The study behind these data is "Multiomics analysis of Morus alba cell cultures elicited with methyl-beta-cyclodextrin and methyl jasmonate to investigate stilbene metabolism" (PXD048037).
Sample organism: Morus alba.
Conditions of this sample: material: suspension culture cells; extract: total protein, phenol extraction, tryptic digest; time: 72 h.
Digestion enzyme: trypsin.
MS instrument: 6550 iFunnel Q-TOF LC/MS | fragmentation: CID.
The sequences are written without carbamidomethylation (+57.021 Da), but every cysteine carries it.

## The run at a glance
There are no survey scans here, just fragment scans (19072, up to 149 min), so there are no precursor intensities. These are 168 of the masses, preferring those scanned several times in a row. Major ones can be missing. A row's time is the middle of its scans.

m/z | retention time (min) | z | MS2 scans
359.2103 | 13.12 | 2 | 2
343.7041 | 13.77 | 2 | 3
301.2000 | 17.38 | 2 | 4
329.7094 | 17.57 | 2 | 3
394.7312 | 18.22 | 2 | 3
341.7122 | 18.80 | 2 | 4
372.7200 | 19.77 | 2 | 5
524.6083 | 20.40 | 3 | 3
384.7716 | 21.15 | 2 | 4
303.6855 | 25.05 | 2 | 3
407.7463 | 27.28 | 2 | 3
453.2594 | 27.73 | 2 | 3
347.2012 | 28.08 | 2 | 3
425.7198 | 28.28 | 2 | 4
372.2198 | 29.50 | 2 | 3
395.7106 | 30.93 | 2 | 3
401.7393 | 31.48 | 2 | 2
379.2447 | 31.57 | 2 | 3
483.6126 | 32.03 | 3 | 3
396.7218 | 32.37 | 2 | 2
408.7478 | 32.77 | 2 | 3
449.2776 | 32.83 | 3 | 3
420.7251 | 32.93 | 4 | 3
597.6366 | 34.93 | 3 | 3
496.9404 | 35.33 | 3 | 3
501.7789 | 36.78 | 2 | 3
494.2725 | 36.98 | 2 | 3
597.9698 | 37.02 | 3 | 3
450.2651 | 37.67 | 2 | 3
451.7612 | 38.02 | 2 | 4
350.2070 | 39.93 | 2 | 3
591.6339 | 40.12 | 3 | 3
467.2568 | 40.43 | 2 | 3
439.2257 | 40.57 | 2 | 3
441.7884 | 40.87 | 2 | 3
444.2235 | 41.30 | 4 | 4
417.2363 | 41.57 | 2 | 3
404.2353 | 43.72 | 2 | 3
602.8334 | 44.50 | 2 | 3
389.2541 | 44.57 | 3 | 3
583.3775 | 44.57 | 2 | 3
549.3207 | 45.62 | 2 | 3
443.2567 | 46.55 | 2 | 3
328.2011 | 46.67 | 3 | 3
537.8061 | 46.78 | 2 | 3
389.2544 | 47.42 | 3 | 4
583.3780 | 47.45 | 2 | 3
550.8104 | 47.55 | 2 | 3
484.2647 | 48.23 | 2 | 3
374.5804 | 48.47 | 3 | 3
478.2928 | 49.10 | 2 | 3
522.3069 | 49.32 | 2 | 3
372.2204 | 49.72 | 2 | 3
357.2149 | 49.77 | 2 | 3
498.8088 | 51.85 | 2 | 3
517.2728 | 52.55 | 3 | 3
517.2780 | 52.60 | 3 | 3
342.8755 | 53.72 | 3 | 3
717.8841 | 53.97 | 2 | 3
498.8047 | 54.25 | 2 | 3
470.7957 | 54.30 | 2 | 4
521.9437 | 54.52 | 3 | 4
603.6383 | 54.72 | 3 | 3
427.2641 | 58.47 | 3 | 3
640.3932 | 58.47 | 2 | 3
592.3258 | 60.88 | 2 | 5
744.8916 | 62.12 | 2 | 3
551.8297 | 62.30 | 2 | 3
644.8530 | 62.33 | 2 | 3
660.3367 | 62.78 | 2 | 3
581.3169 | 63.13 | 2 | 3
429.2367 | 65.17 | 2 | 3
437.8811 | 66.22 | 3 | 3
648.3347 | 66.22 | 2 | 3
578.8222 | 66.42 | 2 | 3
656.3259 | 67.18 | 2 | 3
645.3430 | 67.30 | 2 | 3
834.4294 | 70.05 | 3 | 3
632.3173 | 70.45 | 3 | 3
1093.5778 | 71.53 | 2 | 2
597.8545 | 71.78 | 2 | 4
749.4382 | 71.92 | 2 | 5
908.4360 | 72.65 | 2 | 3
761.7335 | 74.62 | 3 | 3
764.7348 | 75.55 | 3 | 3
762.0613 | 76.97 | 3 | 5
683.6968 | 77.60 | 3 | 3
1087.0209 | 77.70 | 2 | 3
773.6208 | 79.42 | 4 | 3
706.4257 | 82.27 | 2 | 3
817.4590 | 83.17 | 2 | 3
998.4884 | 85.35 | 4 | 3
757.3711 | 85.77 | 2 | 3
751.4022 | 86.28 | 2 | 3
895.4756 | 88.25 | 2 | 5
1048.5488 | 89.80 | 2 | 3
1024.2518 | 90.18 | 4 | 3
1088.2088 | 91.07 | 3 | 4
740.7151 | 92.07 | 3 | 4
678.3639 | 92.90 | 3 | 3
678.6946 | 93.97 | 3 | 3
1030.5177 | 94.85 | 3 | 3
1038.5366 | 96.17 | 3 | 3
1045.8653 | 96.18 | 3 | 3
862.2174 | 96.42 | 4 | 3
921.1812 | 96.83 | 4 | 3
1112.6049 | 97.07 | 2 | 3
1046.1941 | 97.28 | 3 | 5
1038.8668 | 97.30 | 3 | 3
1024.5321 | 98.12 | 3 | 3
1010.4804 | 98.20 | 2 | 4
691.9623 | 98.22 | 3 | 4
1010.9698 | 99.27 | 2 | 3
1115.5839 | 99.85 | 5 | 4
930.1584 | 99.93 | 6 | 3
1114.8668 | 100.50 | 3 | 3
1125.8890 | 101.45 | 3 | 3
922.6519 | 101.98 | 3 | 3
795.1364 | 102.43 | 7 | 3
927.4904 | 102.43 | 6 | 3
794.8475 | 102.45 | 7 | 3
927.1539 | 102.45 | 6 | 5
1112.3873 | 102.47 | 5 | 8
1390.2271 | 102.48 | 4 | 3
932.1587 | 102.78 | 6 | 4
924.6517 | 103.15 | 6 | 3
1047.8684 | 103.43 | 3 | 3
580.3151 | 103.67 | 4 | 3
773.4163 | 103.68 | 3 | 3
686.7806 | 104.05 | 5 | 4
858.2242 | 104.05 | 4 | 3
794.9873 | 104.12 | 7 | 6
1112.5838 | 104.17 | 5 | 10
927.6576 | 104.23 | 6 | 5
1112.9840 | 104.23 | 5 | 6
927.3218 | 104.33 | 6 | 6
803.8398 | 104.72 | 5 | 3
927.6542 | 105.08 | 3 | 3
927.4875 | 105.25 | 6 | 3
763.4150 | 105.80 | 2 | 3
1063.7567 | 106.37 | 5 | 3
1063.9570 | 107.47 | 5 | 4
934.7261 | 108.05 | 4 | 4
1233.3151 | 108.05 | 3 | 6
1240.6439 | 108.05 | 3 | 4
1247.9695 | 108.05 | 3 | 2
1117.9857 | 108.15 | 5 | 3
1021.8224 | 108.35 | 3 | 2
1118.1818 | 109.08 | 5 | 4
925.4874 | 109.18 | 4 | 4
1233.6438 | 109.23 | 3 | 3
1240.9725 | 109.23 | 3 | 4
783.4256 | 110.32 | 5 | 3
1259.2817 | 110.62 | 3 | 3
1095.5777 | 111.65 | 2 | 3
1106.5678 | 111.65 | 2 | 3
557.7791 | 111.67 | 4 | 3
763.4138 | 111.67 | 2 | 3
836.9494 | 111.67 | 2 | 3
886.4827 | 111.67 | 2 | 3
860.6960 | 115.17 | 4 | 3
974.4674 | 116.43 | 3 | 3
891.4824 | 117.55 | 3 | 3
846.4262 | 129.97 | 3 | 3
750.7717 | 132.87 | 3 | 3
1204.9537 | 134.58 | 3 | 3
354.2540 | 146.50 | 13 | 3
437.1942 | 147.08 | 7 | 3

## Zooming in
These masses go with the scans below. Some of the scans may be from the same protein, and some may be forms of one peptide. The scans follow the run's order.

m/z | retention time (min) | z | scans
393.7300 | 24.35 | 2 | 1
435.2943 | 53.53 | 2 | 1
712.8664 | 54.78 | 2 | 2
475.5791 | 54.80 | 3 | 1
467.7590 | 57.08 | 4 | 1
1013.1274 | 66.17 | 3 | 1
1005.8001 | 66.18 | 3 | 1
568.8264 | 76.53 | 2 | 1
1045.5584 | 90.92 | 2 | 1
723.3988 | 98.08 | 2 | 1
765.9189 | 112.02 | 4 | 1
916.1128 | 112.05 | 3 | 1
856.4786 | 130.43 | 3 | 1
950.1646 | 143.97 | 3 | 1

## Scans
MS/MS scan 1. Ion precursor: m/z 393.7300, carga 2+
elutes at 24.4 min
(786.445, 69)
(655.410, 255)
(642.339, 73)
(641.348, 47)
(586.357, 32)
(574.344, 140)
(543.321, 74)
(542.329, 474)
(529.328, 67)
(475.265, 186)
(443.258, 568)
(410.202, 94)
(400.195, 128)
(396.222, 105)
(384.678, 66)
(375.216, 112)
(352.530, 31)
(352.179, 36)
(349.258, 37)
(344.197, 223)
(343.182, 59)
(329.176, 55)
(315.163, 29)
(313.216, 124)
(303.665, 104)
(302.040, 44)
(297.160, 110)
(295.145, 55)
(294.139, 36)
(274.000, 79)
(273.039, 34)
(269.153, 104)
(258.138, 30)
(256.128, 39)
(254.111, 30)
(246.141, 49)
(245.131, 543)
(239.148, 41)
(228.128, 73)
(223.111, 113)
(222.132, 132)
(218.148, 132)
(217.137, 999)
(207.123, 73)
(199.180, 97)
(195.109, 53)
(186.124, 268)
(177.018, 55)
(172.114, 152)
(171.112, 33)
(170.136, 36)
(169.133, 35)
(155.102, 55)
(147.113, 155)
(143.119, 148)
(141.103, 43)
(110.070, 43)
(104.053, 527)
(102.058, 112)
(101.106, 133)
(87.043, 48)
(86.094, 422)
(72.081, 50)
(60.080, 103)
Rank 1: MLVPAQK (very likely, 90%)
Protein: Poly(RC)-binding protein 1 (L484_024555, W9RHP7, Morus notabilis)
Peak assignments:
mz,ion
72.081,immonium V
86.094,immonium L/I
101.106,immonium K
104.053,immonium M
147.113,y1
217.137,a2
222.132,y4^2+
245.131,b2
329.176,y3-NH3
344.197,b3
396.222,int. VPAQ
443.258,y4
542.329,y5
655.410,y6
786.445,precursor

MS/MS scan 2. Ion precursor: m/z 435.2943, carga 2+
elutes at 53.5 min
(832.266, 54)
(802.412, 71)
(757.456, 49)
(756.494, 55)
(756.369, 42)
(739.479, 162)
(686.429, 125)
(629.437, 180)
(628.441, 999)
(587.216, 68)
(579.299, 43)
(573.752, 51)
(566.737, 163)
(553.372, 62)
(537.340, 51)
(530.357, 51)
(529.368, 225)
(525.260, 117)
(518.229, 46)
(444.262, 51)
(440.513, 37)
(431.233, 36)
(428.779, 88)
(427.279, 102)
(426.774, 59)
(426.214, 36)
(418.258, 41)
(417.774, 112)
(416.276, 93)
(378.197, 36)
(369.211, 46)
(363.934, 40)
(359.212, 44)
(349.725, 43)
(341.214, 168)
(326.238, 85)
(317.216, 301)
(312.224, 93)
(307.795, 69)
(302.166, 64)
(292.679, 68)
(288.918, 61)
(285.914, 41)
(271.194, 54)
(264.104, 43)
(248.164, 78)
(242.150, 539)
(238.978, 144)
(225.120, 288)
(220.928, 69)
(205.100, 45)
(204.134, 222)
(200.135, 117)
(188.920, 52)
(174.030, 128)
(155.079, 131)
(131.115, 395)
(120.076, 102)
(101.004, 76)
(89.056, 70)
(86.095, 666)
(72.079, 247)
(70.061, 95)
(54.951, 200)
Rank 1: LQVIVLGK (near certain, 98%)
Protein: a variant or close relative of ADP/ATP translocase (L484_015275, W9RQZ1, Morus notabilis)
Peak assignments:
mz,ion
72.079,immonium V
86.095,immonium L/I
200.135,y4-NH3^2+
204.134,y2
225.120,b2-NH3
242.150,b2
312.224,int. VIV
317.216,y3
341.214,b3
426.774,precursor-NH3^2+
529.368,y5
553.372,b5
628.441,y6
739.479,y7-NH3
756.494,y7

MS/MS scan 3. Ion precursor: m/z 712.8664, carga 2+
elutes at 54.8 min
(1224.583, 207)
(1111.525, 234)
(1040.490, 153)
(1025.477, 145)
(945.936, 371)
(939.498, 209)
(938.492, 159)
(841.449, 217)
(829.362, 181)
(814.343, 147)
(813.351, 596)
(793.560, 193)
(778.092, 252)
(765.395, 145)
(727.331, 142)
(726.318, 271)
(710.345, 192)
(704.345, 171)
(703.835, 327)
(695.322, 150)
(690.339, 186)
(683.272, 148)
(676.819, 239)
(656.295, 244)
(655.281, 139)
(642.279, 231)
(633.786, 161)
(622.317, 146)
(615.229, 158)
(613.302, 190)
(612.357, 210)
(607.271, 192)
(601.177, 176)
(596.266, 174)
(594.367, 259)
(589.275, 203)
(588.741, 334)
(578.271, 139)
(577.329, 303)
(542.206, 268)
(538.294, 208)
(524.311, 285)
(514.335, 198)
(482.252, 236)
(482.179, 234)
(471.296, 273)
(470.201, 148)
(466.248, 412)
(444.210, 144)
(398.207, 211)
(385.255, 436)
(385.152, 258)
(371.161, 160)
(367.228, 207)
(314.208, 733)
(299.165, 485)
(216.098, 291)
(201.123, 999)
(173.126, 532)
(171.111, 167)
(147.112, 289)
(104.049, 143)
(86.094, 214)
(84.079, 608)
Rank 1: SLIANLSAANCYK (near certain, 99%)
Protein: Adenosine kinase (L484_013051, W9SI26, Morus notabilis)
Peak assignments:
mz,ion
86.094,immonium L/I
147.112,y1
173.126,a2
201.123,b2
314.208,b3
367.228,b4-H2O
470.201,y3
482.252,b5-NH3
594.367,b6-H2O
612.357,b6
655.281,y5
704.345,precursor-NH3^2+
726.318,y6
813.351,y7
938.492,b10-NH3
1040.490,y9
1111.525,y10
1224.583,y11

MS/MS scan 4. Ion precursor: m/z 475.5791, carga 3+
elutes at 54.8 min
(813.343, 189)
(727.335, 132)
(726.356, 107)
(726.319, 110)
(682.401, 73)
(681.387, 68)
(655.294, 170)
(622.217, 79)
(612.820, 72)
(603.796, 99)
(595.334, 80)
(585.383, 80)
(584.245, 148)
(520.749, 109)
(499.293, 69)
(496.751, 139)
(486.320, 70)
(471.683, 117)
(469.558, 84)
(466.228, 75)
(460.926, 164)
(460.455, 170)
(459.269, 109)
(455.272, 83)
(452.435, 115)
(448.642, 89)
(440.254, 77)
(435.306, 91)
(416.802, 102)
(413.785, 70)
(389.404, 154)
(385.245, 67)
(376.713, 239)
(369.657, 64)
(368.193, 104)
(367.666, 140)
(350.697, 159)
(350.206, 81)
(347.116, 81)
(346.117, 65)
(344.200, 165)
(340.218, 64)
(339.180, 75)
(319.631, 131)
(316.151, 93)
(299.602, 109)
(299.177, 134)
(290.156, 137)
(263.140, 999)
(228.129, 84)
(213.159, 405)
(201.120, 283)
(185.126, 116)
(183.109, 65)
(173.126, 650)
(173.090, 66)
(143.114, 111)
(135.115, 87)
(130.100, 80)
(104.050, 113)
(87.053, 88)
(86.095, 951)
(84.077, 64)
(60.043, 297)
Same neutral mass as scan 3, in a different charge state and at about the same time. The peaks in common include that scan's b2, y5, y6 and y7.
Rank 1: SLIANLSAANCYK (near certain, 99%)
Protein: Adenosine kinase (L484_013051, W9SI26, Morus notabilis)
Peak assignments:
mz,ion
86.095,immonium L/I
173.126,a2
201.120,b2
319.631,y5-NH3^2+
346.117,int. ANC
385.245,b4
499.293,b5
520.749,y9^2+
584.245,y4
595.334,b6-NH3
603.796,y11-H2O^2+
655.294,y5
681.387,b7-H2O
726.319,y6
813.343,y7

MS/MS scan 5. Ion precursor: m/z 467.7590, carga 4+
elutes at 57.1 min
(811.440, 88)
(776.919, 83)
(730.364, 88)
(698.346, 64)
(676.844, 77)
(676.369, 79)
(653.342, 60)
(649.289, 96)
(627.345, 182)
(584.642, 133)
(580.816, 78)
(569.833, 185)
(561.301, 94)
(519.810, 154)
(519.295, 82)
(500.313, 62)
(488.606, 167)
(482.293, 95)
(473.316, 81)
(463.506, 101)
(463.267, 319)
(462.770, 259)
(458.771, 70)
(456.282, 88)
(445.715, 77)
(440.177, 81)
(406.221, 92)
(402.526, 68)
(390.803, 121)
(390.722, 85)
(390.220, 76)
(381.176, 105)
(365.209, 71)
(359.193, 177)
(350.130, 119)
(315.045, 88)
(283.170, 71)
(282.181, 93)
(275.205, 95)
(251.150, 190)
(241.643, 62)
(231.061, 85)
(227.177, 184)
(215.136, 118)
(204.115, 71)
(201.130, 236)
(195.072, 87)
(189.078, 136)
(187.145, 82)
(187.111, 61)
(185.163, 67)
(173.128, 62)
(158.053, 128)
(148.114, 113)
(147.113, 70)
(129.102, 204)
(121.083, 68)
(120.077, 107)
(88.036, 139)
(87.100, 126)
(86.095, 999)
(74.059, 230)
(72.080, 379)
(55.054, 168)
Rank 1: VTVSLDDTIILHGGGDKK (near certain, 99%)
Protein: Chaperonin CPN60-like 2 (L484_005105, W9SI39, Morus notabilis)
Peak assignments:
mz,ion
72.080,immonium V
74.059,y1^2+
86.095,immonium L/I
87.100,immonium L/I 13C
129.102,y1-H2O
147.113,y1
173.128,a2
187.111,y3-NH3^2+
275.205,y2
282.181,b3-H2O
406.221,y8^2+
462.770,y9^2+
463.506,precursor-NH3^4+
482.293,b5-H2O
500.313,b5
561.301,y6
569.833,y11^2+
627.345,y12^2+
698.346,y7
730.364,b7
811.440,y8

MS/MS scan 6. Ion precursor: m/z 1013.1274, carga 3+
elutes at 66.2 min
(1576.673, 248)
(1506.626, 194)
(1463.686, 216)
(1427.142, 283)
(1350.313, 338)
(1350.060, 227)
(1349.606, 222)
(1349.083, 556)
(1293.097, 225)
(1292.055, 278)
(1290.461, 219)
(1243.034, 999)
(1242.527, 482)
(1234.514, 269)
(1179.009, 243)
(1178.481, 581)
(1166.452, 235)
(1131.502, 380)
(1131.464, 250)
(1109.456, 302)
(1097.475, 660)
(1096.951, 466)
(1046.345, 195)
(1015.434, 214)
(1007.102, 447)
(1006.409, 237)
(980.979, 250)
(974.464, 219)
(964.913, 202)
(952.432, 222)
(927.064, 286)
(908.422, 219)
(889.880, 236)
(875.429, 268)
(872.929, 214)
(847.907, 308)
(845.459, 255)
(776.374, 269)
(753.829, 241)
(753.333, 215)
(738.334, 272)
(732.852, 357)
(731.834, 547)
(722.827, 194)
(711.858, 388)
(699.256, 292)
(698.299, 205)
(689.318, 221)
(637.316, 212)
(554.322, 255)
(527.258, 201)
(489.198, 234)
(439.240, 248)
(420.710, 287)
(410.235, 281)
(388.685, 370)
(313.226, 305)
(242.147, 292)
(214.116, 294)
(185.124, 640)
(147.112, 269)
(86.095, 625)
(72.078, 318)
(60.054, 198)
Rank 1: LAGVNVQYYEDETAPTGTCAVCVVGGER and a sodium ion in place of a proton (+21.982 Da), position not fixed by the fragments (toss-up, 40%)
Protein: Adenosine kinase (L484_013051, W9SI26, Morus notabilis), if the peptide is right
Peak assignments:
mz,ion
72.078,immonium V
86.095,immonium L/I
185.124,b2
214.116,int. VGG
242.147,b3
388.685,y7^2+
554.322,b6
722.827,y14-H2O^2+
731.834,y14^2+
776.374,y7
845.459,b8
875.429,y8
1006.409,y19-H2O^2+
1007.102,precursor-H2O^3+
1015.434,y19^2+
1096.951,y20^2+
1178.481,y21^2+
1242.527,y22^2+
1243.034,y22^2+ 13C
1292.055,y23^2+
1349.083,y24^2+
1427.142,y26^2+

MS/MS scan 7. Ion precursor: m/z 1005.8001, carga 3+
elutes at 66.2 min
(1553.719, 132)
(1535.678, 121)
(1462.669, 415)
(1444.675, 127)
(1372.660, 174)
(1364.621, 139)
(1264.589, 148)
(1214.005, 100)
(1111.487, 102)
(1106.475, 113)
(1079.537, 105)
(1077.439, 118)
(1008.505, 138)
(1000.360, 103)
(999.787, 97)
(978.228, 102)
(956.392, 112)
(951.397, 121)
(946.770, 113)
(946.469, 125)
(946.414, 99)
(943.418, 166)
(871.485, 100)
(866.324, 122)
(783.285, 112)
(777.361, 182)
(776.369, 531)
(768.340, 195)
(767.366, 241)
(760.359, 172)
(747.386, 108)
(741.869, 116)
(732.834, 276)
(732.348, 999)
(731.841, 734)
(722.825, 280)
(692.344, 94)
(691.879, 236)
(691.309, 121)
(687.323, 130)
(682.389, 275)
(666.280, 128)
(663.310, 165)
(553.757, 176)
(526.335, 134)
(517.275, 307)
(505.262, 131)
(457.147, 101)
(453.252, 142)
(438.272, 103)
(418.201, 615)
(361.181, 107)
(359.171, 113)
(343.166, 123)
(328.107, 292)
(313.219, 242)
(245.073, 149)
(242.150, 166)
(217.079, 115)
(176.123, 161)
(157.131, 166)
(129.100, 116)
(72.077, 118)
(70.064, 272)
Rank 1: LAGVNVQYYEDETAPTGTCAVCVVGGER (very likely, 90%)
Protein: Adenosine kinase (L484_013051, W9SI26, Morus notabilis)
Peak assignments:
mz,ion
70.064,immonium P
157.131,a2
242.150,b3
343.166,y3-H2O
359.171,int. VCV
361.181,y3
418.201,y4
517.275,y5
553.757,y10^2+
682.389,b7
722.825,y14-H2O^2+
731.841,y14^2+
732.348,y14^2+ 13C
767.366,y15^2+
776.369,y7
946.469,y9
999.787,precursor-H2O^3+
1008.505,b9
1077.439,y20-NH3^2+
1264.589,y12
1364.621,b12-NH3
1444.675,y14-H2O
1462.669,y14
1535.678,b14-H2O
1553.719,b14

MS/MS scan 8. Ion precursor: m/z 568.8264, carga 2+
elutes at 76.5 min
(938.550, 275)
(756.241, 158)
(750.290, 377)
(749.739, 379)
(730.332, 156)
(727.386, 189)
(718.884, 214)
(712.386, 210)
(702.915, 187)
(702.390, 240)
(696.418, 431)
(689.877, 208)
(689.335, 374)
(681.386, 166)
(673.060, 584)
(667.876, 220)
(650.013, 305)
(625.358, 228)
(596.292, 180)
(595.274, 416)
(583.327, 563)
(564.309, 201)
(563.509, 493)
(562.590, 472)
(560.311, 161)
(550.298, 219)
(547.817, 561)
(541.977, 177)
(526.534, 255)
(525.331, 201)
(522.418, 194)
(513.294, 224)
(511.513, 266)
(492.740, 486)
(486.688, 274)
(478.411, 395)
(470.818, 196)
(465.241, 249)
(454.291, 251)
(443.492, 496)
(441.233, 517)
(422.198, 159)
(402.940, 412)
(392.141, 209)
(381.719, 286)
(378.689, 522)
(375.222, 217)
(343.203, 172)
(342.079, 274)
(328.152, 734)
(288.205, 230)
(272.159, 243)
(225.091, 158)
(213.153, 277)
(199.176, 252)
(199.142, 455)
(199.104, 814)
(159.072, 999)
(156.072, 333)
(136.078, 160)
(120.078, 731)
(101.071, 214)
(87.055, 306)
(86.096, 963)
Rank 1: (+27.99)-AVELIASHLR (very likely, 85%)
Protein: Poly(RC)-binding protein 1 (L484_024555, W9RHP7, Morus notabilis)
Peak assignments:
mz,ion
86.096,immonium L/I
288.205,y2
328.152,b3
441.233,b4
560.311,precursor-NH3^2+
583.327,y5
625.358,b6
696.418,y6
712.386,b7
938.550,y8

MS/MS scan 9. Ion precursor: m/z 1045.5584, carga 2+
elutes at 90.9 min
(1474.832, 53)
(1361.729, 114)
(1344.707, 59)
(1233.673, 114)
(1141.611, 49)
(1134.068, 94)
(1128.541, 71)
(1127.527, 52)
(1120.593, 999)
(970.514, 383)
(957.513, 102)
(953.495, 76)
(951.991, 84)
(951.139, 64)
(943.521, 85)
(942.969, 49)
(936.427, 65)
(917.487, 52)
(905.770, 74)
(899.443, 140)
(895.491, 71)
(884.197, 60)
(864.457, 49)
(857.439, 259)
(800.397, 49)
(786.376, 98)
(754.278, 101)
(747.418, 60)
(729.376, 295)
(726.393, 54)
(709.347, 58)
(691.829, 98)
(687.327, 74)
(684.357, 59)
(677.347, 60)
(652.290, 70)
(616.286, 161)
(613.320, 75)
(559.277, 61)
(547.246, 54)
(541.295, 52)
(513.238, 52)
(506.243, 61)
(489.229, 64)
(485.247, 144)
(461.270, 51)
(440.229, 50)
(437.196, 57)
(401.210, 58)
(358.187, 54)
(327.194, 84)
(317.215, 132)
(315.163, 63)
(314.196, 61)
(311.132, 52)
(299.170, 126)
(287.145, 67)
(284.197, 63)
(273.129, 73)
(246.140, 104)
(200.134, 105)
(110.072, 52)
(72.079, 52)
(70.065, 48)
Rank 1: VAQWMLQIPGATGYIGSIGK (very likely, 90%)
Protein: Adenosine kinase (L484_013051, W9SI26, Morus notabilis)
Peak assignments:
mz,ion
70.065,immonium P
72.079,immonium V
299.170,b3
315.163,int. GSIG
317.215,y3
461.270,y5
485.247,b4
547.246,int. PGATGY
616.286,b5
729.376,b6
857.439,b7
895.491,y9
951.991,y18-NH3^2+
953.495,b8-NH3
970.514,b8
1120.593,y12
1233.673,y13
1344.707,y14-NH3
1361.729,y14
1474.832,y15

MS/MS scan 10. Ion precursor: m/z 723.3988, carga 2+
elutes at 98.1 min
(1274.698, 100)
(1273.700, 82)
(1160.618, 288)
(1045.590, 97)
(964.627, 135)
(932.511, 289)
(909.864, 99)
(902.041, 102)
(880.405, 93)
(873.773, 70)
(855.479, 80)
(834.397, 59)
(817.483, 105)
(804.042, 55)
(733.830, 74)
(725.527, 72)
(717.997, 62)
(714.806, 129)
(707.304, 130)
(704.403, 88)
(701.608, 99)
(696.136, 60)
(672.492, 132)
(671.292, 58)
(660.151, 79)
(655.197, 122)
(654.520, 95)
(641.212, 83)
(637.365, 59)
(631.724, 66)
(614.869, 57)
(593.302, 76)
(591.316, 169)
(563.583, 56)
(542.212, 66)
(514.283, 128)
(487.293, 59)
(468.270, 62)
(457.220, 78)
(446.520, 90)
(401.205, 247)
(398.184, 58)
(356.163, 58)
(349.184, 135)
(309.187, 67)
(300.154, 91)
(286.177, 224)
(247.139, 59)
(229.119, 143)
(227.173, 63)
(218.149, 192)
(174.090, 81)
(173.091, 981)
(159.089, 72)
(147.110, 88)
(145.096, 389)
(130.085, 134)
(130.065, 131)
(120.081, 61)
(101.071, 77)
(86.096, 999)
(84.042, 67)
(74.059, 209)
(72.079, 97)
Rank 1: TALDLDLLEIMAK (near certain, 99%)
Protein: Caffeic acid 3-O-methyltransferase (L484_002595, W9RKB7, Morus notabilis)
Peak assignments:
mz,ion
74.059,a1
86.096,immonium L/I
130.085,y1-NH3
145.096,a2
147.110,y1
173.091,b2
218.149,y2
227.173,int. LL
229.119,int. LD
286.177,b3
300.154,int. ALD
349.184,y3
401.205,b4
514.283,b5
591.316,y5
637.365,y11^2+
704.403,y6
817.483,y7
855.479,b8
932.511,y8
1045.590,y9
1160.618,y10
1273.700,y11
1274.698,y11 13C

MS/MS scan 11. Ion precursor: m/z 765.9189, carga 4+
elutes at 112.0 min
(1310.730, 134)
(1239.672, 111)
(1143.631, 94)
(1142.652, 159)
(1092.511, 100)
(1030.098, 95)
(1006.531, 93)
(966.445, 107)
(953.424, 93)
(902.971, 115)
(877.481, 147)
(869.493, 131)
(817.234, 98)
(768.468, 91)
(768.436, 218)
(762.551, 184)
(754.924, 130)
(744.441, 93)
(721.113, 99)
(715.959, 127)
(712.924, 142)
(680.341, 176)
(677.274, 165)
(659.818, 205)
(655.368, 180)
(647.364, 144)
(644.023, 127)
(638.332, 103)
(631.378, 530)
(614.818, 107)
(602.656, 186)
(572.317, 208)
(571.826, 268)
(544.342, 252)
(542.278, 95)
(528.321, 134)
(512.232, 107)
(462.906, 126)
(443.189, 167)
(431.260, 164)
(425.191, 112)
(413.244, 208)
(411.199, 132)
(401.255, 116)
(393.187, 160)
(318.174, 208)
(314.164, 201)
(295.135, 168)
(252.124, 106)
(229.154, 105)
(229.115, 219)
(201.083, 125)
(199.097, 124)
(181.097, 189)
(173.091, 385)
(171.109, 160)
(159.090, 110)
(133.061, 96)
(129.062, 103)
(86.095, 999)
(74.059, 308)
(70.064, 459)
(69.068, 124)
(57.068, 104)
Rank 1: AEIVELITQLEAQNPTPAPTEALSLLNGK (near certain, 99%)
Protein: Plastid-lipid-associated protein (L484_014140, W9R965, Morus notabilis)
Peak assignments:
mz,ion
70.064,immonium P
74.059,y1^2+
86.095,immonium L/I
173.091,a2
318.174,y3
411.199,int. AQNP
413.244,b4
431.260,y4
443.189,int. EAQN
542.278,b5
544.342,y5
571.826,y11^2+
631.378,y6
647.364,y13-NH3^2+
655.368,b6
754.924,y15^2+
768.436,b7
869.493,b8
902.971,y18-NH3^2+
1142.652,y11
1239.672,b11
1310.730,b12

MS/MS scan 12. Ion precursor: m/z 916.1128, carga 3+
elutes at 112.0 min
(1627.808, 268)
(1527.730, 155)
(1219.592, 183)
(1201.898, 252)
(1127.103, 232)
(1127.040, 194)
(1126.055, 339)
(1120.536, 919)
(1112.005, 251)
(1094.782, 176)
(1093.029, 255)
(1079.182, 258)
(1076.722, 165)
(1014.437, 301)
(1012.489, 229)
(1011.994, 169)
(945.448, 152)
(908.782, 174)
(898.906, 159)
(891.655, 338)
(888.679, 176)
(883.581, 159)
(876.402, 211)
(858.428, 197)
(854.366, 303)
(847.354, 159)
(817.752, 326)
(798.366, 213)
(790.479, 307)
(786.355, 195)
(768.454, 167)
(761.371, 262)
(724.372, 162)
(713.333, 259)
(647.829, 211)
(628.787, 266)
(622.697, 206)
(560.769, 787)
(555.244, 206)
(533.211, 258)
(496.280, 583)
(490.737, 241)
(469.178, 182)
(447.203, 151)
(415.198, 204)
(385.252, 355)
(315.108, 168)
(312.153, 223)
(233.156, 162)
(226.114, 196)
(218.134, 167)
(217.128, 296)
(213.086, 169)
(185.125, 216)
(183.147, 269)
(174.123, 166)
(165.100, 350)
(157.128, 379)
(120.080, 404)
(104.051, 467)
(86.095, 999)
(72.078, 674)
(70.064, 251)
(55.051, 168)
Rank 1: ALPDVPMPGVAGGMFSVPFDMGGMPLR (very likely, 90%)
Protein: Polyadenylate-binding protein (L484_027495, W9RY32, Morus notabilis)
Peak assignments:
mz,ion
70.064,immonium P
72.078,immonium V
86.095,immonium L/I
104.051,immonium M
120.080,immonium F
185.125,b2
312.153,int. PDV
385.252,y3
496.280,b5
560.769,y10^2+
724.372,b7
761.371,y7
876.402,y8
1011.994,y20^2+
1012.489,y20^2+ 13C
1120.536,y10
1219.592,y11
1527.730,b16

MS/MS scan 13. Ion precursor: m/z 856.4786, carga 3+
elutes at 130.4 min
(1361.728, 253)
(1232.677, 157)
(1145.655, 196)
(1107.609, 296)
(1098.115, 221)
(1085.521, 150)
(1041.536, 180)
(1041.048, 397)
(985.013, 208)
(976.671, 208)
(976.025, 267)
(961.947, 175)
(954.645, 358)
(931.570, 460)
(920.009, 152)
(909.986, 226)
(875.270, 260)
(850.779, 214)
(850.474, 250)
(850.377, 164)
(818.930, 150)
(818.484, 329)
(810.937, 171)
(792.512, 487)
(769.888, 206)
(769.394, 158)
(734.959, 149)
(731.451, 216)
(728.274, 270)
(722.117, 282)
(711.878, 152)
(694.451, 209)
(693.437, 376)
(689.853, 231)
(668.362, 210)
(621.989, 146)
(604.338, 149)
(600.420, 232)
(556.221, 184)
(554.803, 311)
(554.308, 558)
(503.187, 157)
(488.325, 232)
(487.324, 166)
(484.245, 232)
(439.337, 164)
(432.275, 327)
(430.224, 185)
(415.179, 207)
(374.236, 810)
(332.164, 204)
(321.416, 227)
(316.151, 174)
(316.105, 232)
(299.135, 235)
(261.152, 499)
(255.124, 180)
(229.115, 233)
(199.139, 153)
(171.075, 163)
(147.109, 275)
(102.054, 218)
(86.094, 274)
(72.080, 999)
Rank 1: NRPLLVVAEDVESDVLSMLILNK (near certain, 99%)
Protein: Chaperonin CPN60-like 2 (L484_005105, W9SI39, Morus notabilis)
Peak assignments:
mz,ion
72.080,immonium V
86.094,immonium L/I
102.054,immonium E
229.115,int. VE
261.152,y2
316.151,int. VES
332.164,int. LSM
374.236,y3
415.179,int. VAED
432.275,b8^2+
487.324,y4
554.308,b10^2+
668.362,b12^2+
693.437,b6
711.878,b13^2+
731.451,y6
769.394,b14^2+
792.512,b7
818.484,y7
818.930,b15^2+
850.474,precursor-H2O^3+
909.986,b17-H2O^2+
931.570,y8
1041.048,b19^2+
1107.609,b10
1145.655,y10
1232.677,y11
1361.728,y12

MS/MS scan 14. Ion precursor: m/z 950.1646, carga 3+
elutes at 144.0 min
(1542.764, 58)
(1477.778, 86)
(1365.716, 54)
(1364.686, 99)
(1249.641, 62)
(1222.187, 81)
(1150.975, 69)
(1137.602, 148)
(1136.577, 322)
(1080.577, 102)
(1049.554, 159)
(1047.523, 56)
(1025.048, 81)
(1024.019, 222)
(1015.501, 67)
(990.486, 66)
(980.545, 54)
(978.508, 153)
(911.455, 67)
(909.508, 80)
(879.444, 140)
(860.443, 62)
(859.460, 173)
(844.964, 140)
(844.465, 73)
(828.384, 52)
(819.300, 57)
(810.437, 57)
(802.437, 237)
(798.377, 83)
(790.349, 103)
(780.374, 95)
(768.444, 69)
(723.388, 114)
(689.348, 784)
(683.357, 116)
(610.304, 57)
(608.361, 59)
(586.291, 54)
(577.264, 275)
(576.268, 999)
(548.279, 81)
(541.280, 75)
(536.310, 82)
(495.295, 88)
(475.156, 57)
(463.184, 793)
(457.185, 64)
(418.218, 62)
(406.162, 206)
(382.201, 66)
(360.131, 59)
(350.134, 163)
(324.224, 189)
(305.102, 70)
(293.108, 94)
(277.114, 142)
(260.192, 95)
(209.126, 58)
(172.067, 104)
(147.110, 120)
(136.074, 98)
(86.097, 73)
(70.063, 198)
Rank 1: (+42.01)-AYEGILLGMGNPLLDISAVVDEEFLK (near certain, 99%)
Protein: Adenosine kinase (L484_013051, W9SI26, Morus notabilis)
Peak assignments:
mz,ion
70.063,immonium P
86.097,immonium L/I
136.074,immonium Y
147.110,y1
260.192,y2
277.114,b2
350.134,int. YEG
360.131,int. GMGN
406.162,b3
463.184,b4
536.310,y4
576.268,b5
689.348,b6
780.374,y6
802.437,b7
844.465,y15^2+
844.964,y15^2+ 13C
859.460,b8
879.444,y7
978.508,y8
990.486,b9
1015.501,y19-NH3^2+
1024.019,y19^2+
1047.523,b10
1049.554,y9
1080.577,y20^2+
1136.577,y10
1364.686,y12
1477.778,y13

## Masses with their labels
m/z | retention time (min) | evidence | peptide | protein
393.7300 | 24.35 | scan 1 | MLVPAQK | Poly(RC)-binding protein 1 (W9RHP7)
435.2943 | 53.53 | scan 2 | LQVIVLGK | a variant or close relative of ADP/ATP translocase (W9RQZ1)
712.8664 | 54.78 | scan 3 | SLIANLSAANCYK | Adenosine kinase (W9SI26)
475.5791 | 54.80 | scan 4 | SLIANLSAANCYK | Adenosine kinase (W9SI26)
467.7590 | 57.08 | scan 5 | VTVSLDDTIILHGGGDKK | Chaperonin CPN60-like 2 (W9SI39)
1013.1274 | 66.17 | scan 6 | LAGVNVQYYEDETAPTGTCAVCVVGGER + a sodium ion in place of a proton (+21.982 Da) (site open) (only a guess) | Adenosine kinase (W9SI26), if the peptide is right
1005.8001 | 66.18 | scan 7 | LAGVNVQYYEDETAPTGTCAVCVVGGER | Adenosine kinase (W9SI26)
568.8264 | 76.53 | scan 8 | (+27.99)-AVELIASHLR | Poly(RC)-binding protein 1 (W9RHP7)
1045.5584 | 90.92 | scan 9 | VAQWMLQIPGATGYIGSIGK | Adenosine kinase (W9SI26)
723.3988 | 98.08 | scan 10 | TALDLDLLEIMAK | Caffeic acid 3-O-methyltransferase (W9RKB7)
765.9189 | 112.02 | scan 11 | AEIVELITQLEAQNPTPAPTEALSLLNGK | Plastid-lipid-associated protein (W9R965)
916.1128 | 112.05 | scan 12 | ALPDVPMPGVAGGMFSVPFDMGGMPLR | Polyadenylate-binding protein (W9RY32)
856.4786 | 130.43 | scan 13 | NRPLLVVAEDVESDVLSMLILNK | Chaperonin CPN60-like 2 (W9SI39)
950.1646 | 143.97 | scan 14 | (+42.01)-AYEGILLGMGNPLLDISAVVDEEFLK | Adenosine kinase (W9SI26)

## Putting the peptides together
- Scans 1 and 8: 2 peptides of Poly(RC)-binding protein 1 (L484_024555, W9RHP7, Morus notabilis). These scans cover residues 74-80 and 226-235 of its 462 residues.
- Scans 3, 4, 7, 9 and 14: 4 peptides of Adenosine kinase (L484_013051, W9SI26, Morus notabilis). These scans cover residues 2-27, 70-89 and 102-142 of its 341 residues. Scan 6 may belong here too.
- Scans 5 and 13: 2 peptides of Chaperonin CPN60-like 2 (L484_005105, W9SI39, Morus notabilis). These scans cover residues 229-251 and 308-325 of its 528 residues.